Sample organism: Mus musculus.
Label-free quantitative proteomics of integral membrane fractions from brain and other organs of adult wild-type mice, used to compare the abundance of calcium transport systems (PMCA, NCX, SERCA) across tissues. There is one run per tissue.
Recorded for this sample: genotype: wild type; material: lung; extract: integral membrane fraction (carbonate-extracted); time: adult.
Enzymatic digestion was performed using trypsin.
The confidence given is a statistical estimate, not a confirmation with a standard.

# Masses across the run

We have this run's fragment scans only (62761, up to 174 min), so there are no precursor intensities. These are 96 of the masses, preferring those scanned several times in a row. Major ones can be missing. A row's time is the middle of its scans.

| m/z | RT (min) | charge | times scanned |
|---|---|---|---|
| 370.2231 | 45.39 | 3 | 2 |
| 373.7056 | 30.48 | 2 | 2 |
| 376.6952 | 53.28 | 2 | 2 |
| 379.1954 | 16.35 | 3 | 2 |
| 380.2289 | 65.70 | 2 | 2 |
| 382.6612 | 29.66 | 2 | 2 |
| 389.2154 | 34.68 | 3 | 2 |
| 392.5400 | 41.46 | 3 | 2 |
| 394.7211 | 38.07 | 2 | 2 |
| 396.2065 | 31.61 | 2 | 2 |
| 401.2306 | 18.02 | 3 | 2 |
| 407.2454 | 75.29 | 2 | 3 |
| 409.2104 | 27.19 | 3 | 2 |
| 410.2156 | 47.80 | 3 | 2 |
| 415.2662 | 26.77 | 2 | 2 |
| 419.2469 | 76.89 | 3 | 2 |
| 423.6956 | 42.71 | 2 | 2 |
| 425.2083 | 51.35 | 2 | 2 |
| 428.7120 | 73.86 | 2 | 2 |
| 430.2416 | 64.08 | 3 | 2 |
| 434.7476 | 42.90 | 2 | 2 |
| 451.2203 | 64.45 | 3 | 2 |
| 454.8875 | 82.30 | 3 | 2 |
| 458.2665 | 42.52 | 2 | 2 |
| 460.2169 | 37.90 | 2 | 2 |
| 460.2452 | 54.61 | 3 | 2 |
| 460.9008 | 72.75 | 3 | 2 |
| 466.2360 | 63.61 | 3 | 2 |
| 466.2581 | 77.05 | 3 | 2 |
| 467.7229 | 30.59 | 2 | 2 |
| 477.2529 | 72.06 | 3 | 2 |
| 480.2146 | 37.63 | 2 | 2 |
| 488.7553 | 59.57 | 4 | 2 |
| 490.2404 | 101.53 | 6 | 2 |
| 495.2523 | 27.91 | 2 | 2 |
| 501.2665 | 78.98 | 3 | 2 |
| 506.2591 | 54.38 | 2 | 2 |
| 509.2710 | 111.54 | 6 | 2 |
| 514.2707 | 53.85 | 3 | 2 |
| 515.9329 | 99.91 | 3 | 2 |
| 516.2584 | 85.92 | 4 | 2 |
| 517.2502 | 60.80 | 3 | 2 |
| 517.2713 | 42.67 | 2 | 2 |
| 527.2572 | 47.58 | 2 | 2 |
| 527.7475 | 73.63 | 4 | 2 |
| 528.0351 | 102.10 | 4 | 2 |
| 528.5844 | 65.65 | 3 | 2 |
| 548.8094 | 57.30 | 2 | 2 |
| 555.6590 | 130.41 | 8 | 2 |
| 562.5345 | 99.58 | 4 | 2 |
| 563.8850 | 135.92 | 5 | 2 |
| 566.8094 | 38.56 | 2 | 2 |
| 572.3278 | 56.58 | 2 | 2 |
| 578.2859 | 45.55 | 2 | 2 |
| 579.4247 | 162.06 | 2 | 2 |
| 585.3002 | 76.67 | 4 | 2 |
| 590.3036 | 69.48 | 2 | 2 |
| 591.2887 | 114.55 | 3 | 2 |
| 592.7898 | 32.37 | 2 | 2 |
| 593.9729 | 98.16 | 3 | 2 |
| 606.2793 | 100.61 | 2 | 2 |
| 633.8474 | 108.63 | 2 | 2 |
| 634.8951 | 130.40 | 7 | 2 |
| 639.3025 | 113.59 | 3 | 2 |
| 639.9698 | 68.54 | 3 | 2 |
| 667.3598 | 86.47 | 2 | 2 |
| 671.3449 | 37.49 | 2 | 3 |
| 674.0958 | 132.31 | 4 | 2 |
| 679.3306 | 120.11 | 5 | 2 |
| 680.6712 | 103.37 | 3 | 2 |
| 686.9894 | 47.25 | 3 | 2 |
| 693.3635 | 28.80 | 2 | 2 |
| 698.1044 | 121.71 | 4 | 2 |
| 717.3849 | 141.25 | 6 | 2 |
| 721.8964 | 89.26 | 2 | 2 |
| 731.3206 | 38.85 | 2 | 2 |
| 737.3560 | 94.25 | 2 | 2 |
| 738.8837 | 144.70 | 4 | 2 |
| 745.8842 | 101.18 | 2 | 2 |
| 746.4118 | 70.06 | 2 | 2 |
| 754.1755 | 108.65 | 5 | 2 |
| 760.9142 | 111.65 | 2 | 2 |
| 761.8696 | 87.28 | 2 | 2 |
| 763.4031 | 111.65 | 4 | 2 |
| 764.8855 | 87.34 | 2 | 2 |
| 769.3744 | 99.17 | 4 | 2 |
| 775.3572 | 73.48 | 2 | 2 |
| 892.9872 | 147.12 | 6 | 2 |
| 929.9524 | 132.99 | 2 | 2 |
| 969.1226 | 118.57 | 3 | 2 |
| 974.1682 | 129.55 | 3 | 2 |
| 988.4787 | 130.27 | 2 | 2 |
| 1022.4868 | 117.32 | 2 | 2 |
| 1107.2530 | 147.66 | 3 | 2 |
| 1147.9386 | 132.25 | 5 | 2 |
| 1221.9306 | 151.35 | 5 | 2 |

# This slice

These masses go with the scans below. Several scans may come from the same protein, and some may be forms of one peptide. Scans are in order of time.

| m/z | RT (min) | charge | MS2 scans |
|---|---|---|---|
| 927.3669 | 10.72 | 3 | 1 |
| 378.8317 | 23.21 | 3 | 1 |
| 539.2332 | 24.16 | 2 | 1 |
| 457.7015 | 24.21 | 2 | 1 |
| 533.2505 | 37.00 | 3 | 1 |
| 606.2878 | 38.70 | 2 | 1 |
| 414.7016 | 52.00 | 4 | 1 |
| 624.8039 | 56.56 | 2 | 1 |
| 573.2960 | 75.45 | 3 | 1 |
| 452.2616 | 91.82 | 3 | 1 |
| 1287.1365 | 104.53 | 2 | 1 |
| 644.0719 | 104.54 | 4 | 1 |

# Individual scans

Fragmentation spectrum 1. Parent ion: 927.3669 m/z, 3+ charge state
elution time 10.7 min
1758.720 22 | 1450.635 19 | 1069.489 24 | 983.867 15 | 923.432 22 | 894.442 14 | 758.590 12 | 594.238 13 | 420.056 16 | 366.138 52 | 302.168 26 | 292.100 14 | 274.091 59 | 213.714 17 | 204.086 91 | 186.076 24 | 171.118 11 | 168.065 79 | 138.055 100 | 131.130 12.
Likeliest peptide: unknown

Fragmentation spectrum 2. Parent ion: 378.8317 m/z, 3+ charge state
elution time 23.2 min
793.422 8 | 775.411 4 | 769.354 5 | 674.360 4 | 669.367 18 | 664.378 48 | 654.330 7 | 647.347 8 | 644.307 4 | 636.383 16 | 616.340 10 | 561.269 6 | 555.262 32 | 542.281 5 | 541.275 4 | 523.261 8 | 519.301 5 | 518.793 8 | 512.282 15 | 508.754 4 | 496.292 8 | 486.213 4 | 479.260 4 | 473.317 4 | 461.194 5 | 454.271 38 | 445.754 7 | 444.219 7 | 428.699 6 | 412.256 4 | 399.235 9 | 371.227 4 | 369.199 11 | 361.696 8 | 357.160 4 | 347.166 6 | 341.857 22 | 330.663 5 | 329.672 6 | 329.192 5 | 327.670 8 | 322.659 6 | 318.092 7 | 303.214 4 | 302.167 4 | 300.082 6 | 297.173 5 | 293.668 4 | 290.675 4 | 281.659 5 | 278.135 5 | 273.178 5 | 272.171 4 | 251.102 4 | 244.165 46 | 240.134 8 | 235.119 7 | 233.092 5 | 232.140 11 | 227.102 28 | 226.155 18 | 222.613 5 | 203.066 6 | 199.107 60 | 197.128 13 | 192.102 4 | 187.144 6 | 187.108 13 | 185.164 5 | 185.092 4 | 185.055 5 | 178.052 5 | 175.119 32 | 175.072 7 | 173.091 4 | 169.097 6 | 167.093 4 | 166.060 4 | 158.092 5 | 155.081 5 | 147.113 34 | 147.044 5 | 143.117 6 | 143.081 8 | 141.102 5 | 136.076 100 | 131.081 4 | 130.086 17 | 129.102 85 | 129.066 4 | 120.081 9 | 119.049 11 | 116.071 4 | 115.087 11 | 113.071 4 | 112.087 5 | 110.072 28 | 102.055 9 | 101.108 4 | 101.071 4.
Likeliest peptide: YDSDVGEH(cam)R
Confidence: leaning, 75%
Could also be: other, doubtful, 25%
From: H-2 class II histocompatibility antigen, A beta chain (H2-Ab1, P14483), if the peptide is right
Ions assigned:
- y1, 175.119
- y2, 369.199
- y4, 555.262
- y4(2+), 278.135
- y5, 654.330
- y5(2+), 327.670
- y6, 769.354
- y7(2+), 428.699
- y8(2+), 486.213
- y1-NH3, 158.092
- a2, 251.102
- int. DSD-H2O, 300.082
- int. DSD, 318.092
- imm E, 102.055
- imm H, 110.072
- imm R-NH3, 112.087
- imm Y, 136.076

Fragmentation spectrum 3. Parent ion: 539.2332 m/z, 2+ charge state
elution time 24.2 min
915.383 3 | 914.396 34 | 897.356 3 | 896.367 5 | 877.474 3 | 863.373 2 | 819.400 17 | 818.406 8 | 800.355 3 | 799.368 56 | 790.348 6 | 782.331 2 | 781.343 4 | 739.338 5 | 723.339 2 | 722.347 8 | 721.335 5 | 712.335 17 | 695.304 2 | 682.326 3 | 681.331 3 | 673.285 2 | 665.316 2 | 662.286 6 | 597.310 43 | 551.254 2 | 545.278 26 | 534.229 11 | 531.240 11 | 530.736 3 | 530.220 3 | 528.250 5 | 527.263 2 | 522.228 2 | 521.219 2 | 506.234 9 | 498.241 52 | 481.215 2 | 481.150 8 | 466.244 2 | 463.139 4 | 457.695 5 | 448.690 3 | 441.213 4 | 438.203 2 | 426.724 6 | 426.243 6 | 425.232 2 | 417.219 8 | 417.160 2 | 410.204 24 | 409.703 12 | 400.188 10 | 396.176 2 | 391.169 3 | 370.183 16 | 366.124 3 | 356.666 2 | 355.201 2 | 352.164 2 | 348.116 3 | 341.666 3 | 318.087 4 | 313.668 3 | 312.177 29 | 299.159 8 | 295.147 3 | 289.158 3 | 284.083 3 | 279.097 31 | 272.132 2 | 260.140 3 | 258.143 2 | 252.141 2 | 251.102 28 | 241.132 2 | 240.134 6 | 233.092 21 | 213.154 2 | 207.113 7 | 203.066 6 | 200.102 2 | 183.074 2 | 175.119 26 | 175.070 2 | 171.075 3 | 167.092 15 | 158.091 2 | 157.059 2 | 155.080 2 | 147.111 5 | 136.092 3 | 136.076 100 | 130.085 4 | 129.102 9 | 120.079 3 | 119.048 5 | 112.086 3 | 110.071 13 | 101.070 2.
Likeliest peptide: YDSDVGEHR
Confidence: confident, 99%
From: H-2 class II histocompatibility antigen, A beta chain (H2-Ab1, P14483)
Ions assigned:
- y1, 175.119
- y2, 312.177
- y4, 498.241
- y5, 597.310
- y5(2+), 299.159
- y6, 712.335
- y7, 799.368
- y7(2+), 400.188
- y8, 914.396
- b2, 279.097
- y1-NH3, 158.091
- y4-NH3, 481.215
- y6-NH3, 695.304
- b3-H2O, 348.116
- a2, 251.102
- int. DS-CO, 175.070
- int. DS, 203.066
- int. DSDV, 417.160
- imm H, 110.071
- imm R-NH3, 112.086
- imm Y, 136.076

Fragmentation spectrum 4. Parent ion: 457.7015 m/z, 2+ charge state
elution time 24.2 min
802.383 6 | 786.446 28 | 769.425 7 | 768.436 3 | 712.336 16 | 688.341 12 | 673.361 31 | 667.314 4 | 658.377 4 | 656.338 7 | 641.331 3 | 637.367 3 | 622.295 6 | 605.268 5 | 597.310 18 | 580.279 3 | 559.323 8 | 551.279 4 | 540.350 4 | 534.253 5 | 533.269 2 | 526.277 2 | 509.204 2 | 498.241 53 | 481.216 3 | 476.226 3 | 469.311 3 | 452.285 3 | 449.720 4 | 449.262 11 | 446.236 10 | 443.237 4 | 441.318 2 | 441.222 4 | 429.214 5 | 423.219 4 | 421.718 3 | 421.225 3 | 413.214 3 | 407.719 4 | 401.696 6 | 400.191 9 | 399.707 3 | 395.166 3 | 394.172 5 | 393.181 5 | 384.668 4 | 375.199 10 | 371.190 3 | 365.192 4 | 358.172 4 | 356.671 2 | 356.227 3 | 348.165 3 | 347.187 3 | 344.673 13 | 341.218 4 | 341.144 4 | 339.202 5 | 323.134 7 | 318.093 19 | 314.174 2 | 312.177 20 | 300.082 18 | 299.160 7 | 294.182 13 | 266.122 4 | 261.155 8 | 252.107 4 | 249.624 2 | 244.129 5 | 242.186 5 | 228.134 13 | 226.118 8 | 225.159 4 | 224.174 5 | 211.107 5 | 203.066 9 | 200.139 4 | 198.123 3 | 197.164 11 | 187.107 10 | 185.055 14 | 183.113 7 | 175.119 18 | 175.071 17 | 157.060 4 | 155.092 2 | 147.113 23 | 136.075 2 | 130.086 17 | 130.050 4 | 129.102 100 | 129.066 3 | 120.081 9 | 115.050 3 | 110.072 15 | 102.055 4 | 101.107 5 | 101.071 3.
Against scan 3, this peptide measures about 163.06 Da lighter. The peaks in common include scan 3's y1, y2, y4, y5, y5(2+), y6 and y7(2+).
Likeliest peptide: DSDVGEHR
Confidence: confident, 99%
From: H-2 class II histocompatibility antigen, A beta chain (H2-Ab1, P14483)
Ions assigned:
- y1, 175.119
- y2, 312.177
- y3, 441.222
- y4, 498.241
- y4(2+), 249.624
- y5, 597.310
- y5(2+), 299.160
- y6, 712.336
- y6(2+), 356.671
- y7(2+), 400.191
- b2, 203.066
- b3, 318.093
- y4-NH3, 481.216
- y5-NH3, 580.279
- b2-H2O, 185.055
- b3-H2O, 300.082
- a2, 175.071
- imm E, 102.055
- imm H, 110.072

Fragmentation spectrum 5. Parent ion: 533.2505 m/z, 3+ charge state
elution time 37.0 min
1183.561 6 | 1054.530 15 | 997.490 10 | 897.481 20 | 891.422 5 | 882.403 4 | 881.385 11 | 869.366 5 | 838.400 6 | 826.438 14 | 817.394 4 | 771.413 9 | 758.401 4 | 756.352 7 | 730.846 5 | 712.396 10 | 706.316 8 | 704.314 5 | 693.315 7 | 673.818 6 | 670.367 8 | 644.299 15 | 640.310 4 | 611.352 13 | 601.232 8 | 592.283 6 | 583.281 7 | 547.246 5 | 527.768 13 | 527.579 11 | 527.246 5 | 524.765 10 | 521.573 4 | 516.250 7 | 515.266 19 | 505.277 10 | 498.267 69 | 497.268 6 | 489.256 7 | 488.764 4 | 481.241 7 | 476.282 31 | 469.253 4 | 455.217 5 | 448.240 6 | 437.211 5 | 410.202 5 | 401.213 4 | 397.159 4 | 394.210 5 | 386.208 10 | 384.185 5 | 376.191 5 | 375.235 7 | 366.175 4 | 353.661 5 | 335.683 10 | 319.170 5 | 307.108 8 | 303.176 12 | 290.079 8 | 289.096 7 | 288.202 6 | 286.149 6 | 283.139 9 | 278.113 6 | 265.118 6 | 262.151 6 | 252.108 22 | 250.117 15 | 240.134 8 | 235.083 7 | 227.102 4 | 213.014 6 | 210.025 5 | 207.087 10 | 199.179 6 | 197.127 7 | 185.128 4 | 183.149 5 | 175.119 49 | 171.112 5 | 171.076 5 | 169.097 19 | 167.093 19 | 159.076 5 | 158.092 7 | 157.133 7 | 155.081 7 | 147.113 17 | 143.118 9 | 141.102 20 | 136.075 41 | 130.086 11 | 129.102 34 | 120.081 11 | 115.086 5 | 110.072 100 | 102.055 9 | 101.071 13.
Likeliest peptide: HNYEGPETH(cam)TSLR
Confidence: fairly confident, 90%
From: H-2 class II histocompatibility antigen, A beta chain (H2-Ab1, P14483)
Ions assigned:
- y1, 175.119
- y2, 288.202
- y3, 375.235
- y4, 476.282
- y5, 670.367
- y5(2+), 335.683
- y6, 771.413
- y6(2+), 386.208
- y8, 997.490
- y9, 1054.530
- y9(2+), 527.768
- y10, 1183.561
- y10(2+), 592.283
- y11(2+), 673.818
- y12(2+), 730.846
- b2, 252.108
- b5, 601.232
- y1-NH3, 158.092
- y10-H2O(2+), 583.281
- b2-NH3, 235.083
- b3-H2O, 397.159
- prec-H2O(3+), 527.246
- prec-NH3(3+), 527.579
- imm E, 102.055
- imm H, 110.072
- imm Y, 136.075

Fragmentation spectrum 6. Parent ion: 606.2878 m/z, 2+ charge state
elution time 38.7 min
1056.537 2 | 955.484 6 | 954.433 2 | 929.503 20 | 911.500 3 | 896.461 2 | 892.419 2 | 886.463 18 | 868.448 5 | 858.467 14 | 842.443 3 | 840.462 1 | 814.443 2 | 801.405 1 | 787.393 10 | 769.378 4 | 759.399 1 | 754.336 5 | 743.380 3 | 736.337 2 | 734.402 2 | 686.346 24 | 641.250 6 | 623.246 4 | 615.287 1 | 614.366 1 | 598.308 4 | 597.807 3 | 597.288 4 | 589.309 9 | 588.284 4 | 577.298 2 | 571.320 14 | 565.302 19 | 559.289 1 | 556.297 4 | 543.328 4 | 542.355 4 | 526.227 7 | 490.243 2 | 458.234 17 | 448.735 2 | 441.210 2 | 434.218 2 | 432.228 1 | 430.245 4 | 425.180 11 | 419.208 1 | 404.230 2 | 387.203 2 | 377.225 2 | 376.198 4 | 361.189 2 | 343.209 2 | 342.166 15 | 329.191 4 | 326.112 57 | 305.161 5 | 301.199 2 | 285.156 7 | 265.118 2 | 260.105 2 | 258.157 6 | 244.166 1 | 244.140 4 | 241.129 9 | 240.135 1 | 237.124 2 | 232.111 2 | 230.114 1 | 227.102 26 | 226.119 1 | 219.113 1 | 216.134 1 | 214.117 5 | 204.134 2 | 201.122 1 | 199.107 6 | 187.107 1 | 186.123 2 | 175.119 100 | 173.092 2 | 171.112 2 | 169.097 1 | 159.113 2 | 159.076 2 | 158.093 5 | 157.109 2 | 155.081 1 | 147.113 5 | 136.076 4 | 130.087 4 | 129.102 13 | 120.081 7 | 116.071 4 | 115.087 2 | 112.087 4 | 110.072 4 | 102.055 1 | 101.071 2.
Likeliest peptide: TRAELDTVC(triox)R
Confidence: fairly confident, 90%
From: H-2 class II histocompatibility antigen, A beta chain (H2-Ab1, P14483) (or a close relative)
Ions assigned:
- y1, 175.119
- y2, 326.112
- y3, 425.180
- y4, 526.227
- y5, 641.250
- y6, 754.336
- b2, 258.157
- b3, 329.191
- b4, 458.234
- b5, 571.320
- b6, 686.346
- b7, 787.393
- b8, 886.463
- y1-H2O, 157.109
- y1-NH3, 158.093
- y5-H2O, 623.246
- b2-NH3, 241.129
- b4-NH3, 441.210
- b7-H2O, 769.378
- b8-H2O, 868.448
- a3, 301.199
- a5, 543.328
- a7, 759.399
- a8, 858.467
- prec-H2O(2+), 597.288
- int. TV, 201.122
- imm E, 102.055
- imm R-NH3, 112.087

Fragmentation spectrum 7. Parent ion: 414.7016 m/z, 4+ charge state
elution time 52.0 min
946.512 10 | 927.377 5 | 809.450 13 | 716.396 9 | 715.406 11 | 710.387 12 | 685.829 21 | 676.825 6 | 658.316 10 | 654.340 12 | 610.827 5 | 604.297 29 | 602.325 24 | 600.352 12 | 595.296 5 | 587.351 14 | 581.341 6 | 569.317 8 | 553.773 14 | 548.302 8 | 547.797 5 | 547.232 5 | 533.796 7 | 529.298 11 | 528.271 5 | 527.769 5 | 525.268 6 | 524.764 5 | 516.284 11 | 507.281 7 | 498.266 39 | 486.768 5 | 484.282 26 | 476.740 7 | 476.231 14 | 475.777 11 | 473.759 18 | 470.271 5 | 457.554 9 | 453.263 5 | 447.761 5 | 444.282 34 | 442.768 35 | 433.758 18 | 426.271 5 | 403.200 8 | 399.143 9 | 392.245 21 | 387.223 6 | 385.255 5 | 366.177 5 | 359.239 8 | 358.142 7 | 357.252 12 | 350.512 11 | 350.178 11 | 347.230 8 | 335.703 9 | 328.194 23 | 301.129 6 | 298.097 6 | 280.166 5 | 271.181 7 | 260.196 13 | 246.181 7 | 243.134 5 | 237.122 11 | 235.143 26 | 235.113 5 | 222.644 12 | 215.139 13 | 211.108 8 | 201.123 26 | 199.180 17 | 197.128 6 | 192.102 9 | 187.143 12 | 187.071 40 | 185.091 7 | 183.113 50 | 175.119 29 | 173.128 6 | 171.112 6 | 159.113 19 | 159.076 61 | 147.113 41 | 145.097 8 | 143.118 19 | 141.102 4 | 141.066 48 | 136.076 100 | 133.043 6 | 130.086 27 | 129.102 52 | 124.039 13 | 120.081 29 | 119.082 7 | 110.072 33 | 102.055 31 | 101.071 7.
Likeliest peptide: GEVYTC(cam)HVEHPSLK
Confidence: confident, 99%
From: H-2 class II histocompatibility antigen, A beta chain (H2-Ab1, P14483) (or a close relative)
Ions assigned:
- y1, 147.113
- y2, 260.196
- y3, 347.230
- y4, 444.282
- y4(2+), 222.644
- y5, 581.341
- y6, 710.387
- y7, 809.450
- y8, 946.512
- y8(2+), 473.759
- y9(2+), 553.773
- y10(2+), 604.297
- y10(3+), 403.200
- y11(2+), 685.829
- y11(3+), 457.554
- b2, 187.071
- y1-H2O, 129.102
- y1-NH3, 130.086
- y4-H2O, 426.271
- y10-H2O(2+), 595.296
- y11-H2O(2+), 676.825
- a2, 159.076
- int. HVE, 366.177
- int. TC(cam)H, 399.143
- imm E, 102.055
- imm H, 110.072
- imm C(cam), 133.043
- imm Y, 136.076

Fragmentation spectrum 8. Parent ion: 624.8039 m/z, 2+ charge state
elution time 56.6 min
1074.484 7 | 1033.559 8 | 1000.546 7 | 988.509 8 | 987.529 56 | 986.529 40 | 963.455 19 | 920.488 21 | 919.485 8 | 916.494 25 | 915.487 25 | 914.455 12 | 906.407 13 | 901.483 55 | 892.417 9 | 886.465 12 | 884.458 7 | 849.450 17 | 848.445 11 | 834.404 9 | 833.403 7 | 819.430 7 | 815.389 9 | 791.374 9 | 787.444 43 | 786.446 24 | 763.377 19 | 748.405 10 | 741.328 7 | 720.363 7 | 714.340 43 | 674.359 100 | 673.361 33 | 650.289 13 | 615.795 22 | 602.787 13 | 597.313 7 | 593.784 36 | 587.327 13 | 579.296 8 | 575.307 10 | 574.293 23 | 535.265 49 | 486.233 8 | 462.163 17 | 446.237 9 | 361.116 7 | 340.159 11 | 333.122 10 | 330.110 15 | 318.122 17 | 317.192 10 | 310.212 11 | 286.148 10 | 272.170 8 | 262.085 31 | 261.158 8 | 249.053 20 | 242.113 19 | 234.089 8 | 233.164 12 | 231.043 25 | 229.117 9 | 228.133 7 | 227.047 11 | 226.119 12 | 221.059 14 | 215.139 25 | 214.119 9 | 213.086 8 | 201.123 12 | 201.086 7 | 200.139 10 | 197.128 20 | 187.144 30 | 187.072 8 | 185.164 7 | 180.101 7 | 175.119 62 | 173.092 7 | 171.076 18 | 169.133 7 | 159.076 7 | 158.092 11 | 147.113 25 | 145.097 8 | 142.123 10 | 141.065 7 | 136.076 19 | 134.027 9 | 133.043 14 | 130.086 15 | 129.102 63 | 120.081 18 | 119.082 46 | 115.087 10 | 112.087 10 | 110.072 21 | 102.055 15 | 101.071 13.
Likeliest peptide: (fo)-TRAELDTVC(cam)R
Confidence: leaning, 80%
Could also be: T(fo)RAELDTVC(cam)R, doubtful, 5%; other, doubtful, 15%
The peaks do not settle the modification site.
From: H-2 class II histocompatibility antigen, A beta chain (H2-Ab1, P14483) (or a close relative)
Ions assigned under the best match:
- y1, 175.119
- y4, 535.265
- y5, 650.289
- y6, 763.377
- y7, 892.417
- y8, 963.455
- b2, 286.148
- b4, 486.233
- b6, 714.340
- b7, 815.389
- b8, 914.455
- b9, 1074.484
- y1-NH3, 158.092
- y2-NH3, 318.122
- b3-NH3, 340.159
- a1, 102.055
- a8, 886.465
- prec-H2O(2+), 615.795
- imm R-NH3, 112.087
- imm C(cam), 133.043

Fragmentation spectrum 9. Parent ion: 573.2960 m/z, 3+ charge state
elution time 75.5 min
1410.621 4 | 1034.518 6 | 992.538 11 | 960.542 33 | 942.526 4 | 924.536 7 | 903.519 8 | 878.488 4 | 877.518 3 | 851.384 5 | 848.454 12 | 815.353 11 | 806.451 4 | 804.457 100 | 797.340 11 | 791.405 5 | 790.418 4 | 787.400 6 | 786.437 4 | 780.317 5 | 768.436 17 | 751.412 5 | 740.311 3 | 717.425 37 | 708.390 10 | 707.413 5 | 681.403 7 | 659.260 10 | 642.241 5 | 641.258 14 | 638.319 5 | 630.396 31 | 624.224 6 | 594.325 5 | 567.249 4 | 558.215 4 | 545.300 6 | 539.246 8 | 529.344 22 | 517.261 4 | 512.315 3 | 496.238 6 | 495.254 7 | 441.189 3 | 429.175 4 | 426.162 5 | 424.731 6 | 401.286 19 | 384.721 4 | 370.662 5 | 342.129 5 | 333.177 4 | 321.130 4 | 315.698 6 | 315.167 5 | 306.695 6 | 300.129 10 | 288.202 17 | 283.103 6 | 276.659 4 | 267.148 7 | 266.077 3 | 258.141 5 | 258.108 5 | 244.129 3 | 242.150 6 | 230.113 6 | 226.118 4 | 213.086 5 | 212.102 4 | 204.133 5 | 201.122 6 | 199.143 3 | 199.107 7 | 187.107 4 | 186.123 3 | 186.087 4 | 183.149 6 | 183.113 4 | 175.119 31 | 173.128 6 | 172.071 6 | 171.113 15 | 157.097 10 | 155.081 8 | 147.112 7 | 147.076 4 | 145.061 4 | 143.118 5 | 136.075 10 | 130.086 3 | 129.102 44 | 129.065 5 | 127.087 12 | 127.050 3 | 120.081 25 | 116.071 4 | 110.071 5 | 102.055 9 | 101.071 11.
Likeliest peptide: NGQEETVGVSSTQLIR
Confidence: confident, 99%
From: H-2 class II histocompatibility antigen, A beta chain (H2-Ab1, P14483) (or a close relative)
Ions assigned:
- y1, 175.119
- y2, 288.202
- y3, 401.286
- y4, 529.344
- y5, 630.396
- y5(2+), 315.698
- y6, 717.425
- y7, 804.457
- y8, 903.519
- y9, 960.542
- b2, 172.071
- b3, 300.129
- b4, 429.175
- b5, 558.215
- b6, 659.260
- b8, 815.353
- y4-NH3, 512.315
- y5-H2O(2+), 306.695
- y7-H2O, 786.437
- y9-H2O, 942.526
- b3-NH3, 283.103
- b6-H2O, 641.258
- b6-NH3, 642.241
- b7-H2O, 740.311
- b8-H2O, 797.340
- int. VG-CO, 129.102
- int. VG, 157.097
- int. TV-CO, 173.128
- int. TV-H2O, 183.113
- int. GQ, 186.087
- int. VS, 187.107
- int. TV, 201.122
- int. TQ-H2O, 212.102
- int. GVS-H2O, 226.118
- int. TQ, 230.113
- int. QL, 242.150
- int. GVS, 244.129
- int. QE, 258.108
- imm Q, 101.071
- imm E, 102.055

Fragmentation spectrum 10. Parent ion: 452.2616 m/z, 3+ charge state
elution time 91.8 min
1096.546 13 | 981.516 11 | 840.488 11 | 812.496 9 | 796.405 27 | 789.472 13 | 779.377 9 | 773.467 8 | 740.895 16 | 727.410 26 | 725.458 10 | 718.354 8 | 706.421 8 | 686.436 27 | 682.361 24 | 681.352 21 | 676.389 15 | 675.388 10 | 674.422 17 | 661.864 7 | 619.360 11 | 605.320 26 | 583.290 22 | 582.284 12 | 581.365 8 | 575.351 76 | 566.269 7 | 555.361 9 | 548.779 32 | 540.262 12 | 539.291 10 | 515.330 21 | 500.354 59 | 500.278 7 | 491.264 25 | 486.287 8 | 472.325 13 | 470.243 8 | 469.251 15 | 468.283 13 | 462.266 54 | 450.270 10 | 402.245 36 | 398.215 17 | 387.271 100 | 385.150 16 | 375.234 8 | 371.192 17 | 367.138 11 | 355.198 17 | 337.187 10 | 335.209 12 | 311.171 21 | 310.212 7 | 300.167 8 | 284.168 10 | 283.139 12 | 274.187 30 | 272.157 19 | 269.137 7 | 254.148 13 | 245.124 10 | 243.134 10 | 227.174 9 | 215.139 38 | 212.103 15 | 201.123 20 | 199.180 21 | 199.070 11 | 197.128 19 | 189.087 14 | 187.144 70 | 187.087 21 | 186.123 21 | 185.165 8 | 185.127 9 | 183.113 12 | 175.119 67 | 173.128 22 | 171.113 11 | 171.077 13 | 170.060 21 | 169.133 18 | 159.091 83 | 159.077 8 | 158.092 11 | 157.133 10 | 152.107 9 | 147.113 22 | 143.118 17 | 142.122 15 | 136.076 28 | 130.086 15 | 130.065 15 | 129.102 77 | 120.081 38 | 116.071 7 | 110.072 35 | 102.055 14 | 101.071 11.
Likeliest peptide: LEQPNVVISLSR
Confidence: confident, 99%
From: H-2 class II histocompatibility antigen, A beta chain (H2-Ab1, P14483) (or a close relative)
Ions assigned:
- y1, 175.119
- y3, 375.234
- y4, 462.266
- y5, 575.351
- y6, 674.422
- b2, 243.134
- b3, 371.192
- b5, 582.284
- b6, 681.352
- y1-NH3, 158.092
- y2-NH3, 245.124
- a2, 215.139
- imm Q, 101.071
- imm E, 102.055
Apparently also in the isolation window: ESWILVR/2 at m/z 451.76, with y2 274.187, y3 387.271, y4 500.354, y5 686.436, y6 773.467

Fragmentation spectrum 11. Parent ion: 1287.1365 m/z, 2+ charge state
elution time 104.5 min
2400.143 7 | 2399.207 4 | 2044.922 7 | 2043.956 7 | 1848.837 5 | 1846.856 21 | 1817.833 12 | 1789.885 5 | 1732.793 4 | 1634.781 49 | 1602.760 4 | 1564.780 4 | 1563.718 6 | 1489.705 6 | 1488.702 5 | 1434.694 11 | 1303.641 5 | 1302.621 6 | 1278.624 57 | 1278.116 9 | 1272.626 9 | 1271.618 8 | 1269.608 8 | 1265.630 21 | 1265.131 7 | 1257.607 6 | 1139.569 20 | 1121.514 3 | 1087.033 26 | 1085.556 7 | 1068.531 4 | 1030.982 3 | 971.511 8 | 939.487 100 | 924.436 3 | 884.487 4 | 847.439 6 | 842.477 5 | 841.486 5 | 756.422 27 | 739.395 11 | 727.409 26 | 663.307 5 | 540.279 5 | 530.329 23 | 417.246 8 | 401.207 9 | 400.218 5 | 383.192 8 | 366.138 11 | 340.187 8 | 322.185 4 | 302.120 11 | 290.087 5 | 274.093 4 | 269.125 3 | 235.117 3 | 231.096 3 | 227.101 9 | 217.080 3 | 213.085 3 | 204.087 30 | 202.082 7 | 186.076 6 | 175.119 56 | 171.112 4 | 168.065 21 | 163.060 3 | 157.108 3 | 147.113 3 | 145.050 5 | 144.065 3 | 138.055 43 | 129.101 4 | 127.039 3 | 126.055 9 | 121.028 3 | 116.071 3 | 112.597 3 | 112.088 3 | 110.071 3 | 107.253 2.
Likeliest peptide: AVTELGRPDAEYWNSQPEILER
Confidence: confident, 99%
From: H-2 class II histocompatibility antigen, A beta chain (H2-Ab1, P14483)
Ions assigned:
- y1, 175.119
- y3, 417.246
- y4, 530.329
- y6, 756.422
- y7, 884.487
- y8, 971.511
- y9, 1085.556
- y10, 1271.618
- y11, 1434.694
- y12, 1563.718
- y13, 1634.781
- y15, 1846.856
- y18(2+), 1087.033
- b2, 171.112
- b4, 401.207
- b7, 727.409
- b9, 939.487
- b11, 1139.569
- b12, 1302.621
- b13, 1488.702
- b14, 1602.760
- b16, 1817.833
- b18, 2043.956
- y1-H2O, 157.108
- y3-NH3, 400.218
- y6-NH3, 739.395
- y9-NH3, 1068.531
- y14-NH3, 1732.793
- b4-H2O, 383.192
- prec-H2O(2+), 1278.116
- prec-NH3(2+), 1278.624
- int. NS, 202.082
- int. PD, 213.085
- int. PE, 227.101
- int. TE, 231.096
- int. PEI, 340.187
- imm R-NH3, 112.088
- y10 M+1, 1272.626
- b13 M+1, 1489.705

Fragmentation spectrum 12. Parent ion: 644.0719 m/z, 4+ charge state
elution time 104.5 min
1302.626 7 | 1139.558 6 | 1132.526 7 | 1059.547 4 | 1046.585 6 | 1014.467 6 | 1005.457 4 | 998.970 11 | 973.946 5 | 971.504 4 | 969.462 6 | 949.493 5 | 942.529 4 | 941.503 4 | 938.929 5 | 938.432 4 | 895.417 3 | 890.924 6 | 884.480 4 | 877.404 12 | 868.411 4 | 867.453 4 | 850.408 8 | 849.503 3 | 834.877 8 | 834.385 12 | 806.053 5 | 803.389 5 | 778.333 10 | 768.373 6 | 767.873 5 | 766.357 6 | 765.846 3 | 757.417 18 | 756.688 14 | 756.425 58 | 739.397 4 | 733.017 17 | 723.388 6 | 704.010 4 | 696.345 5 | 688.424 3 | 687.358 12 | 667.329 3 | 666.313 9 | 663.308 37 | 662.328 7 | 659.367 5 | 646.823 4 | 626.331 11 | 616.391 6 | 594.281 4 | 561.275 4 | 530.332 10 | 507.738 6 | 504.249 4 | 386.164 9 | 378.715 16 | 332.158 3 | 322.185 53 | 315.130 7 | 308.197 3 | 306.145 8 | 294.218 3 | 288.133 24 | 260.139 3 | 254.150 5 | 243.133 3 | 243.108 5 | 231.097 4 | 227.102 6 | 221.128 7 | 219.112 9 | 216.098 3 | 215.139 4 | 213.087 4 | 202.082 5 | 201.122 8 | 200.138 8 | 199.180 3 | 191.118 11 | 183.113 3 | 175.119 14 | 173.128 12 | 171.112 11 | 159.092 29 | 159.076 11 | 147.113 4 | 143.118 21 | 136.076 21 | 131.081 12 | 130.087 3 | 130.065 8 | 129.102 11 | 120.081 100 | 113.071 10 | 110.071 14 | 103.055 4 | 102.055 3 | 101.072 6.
The same neutral mass as scan 11, at another charge and at about the same time. Shared peaks include that scan's b2, b11, b12, y1, y4, y6, y7 and y8.
Likeliest peptide: AVTELGRPDAEYWNSQPEILER
Confidence: fairly confident, 90%
From: H-2 class II histocompatibility antigen, A beta chain (H2-Ab1, P14483)
Ions assigned:
- y1, 175.119
- y4, 530.332
- y5, 659.367
- y6, 756.425
- y6(2+), 378.715
- y7, 884.480
- y8, 971.504
- b2, 171.112
- b11, 1139.558
- b12, 1302.626
- y6-NH3, 739.397
- y7-NH3, 867.453
- b3-H2O, 254.150
- b11-H2O(2+), 561.275
- a2, 143.118
- imm Q, 101.072
- imm E, 102.055
- imm Y, 136.076
- imm W, 159.092

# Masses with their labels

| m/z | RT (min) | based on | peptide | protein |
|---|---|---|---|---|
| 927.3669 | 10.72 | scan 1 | unknown | - |
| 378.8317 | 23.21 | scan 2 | YDSDVGEH(cam)R (uncertain) | H2-Ab1, if the peptide is right |
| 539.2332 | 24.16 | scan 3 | YDSDVGEHR | H2-Ab1 |
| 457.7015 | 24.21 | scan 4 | DSDVGEHR | H2-Ab1 |
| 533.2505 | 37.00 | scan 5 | HNYEGPETH(cam)TSLR | H2-Ab1 |
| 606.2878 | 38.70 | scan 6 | TRAELDTVC(triox)R | H2-Ab1 (or a close relative) |
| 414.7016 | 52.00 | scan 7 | GEVYTC(cam)HVEHPSLK | H2-Ab1 (or a close relative) |
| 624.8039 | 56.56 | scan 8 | (fo)-TRAELDTVC(cam)R (site uncertain) | H2-Ab1 (or a close relative) |
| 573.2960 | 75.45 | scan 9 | NGQEETVGVSSTQLIR | H2-Ab1 (or a close relative) |
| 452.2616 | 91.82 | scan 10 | LEQPNVVISLSR | H2-Ab1 (or a close relative) |
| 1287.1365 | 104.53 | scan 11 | AVTELGRPDAEYWNSQPEILER | H2-Ab1 |
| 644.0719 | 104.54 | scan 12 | AVTELGRPDAEYWNSQPEILER | H2-Ab1 |

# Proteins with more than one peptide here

- Scans 3, 4, 5, 6, 7, 8, 9, 10, 11 and 12: 8 peptides of H-2 class II histocompatibility antigen, A beta chain (H2-Ab1, P14483). These scans cover residues 67-120, 122-133, 162-177 and 196-209 of its 265 residues. 4 of the peptides could also come from a close relative. Scan 2 may belong here too.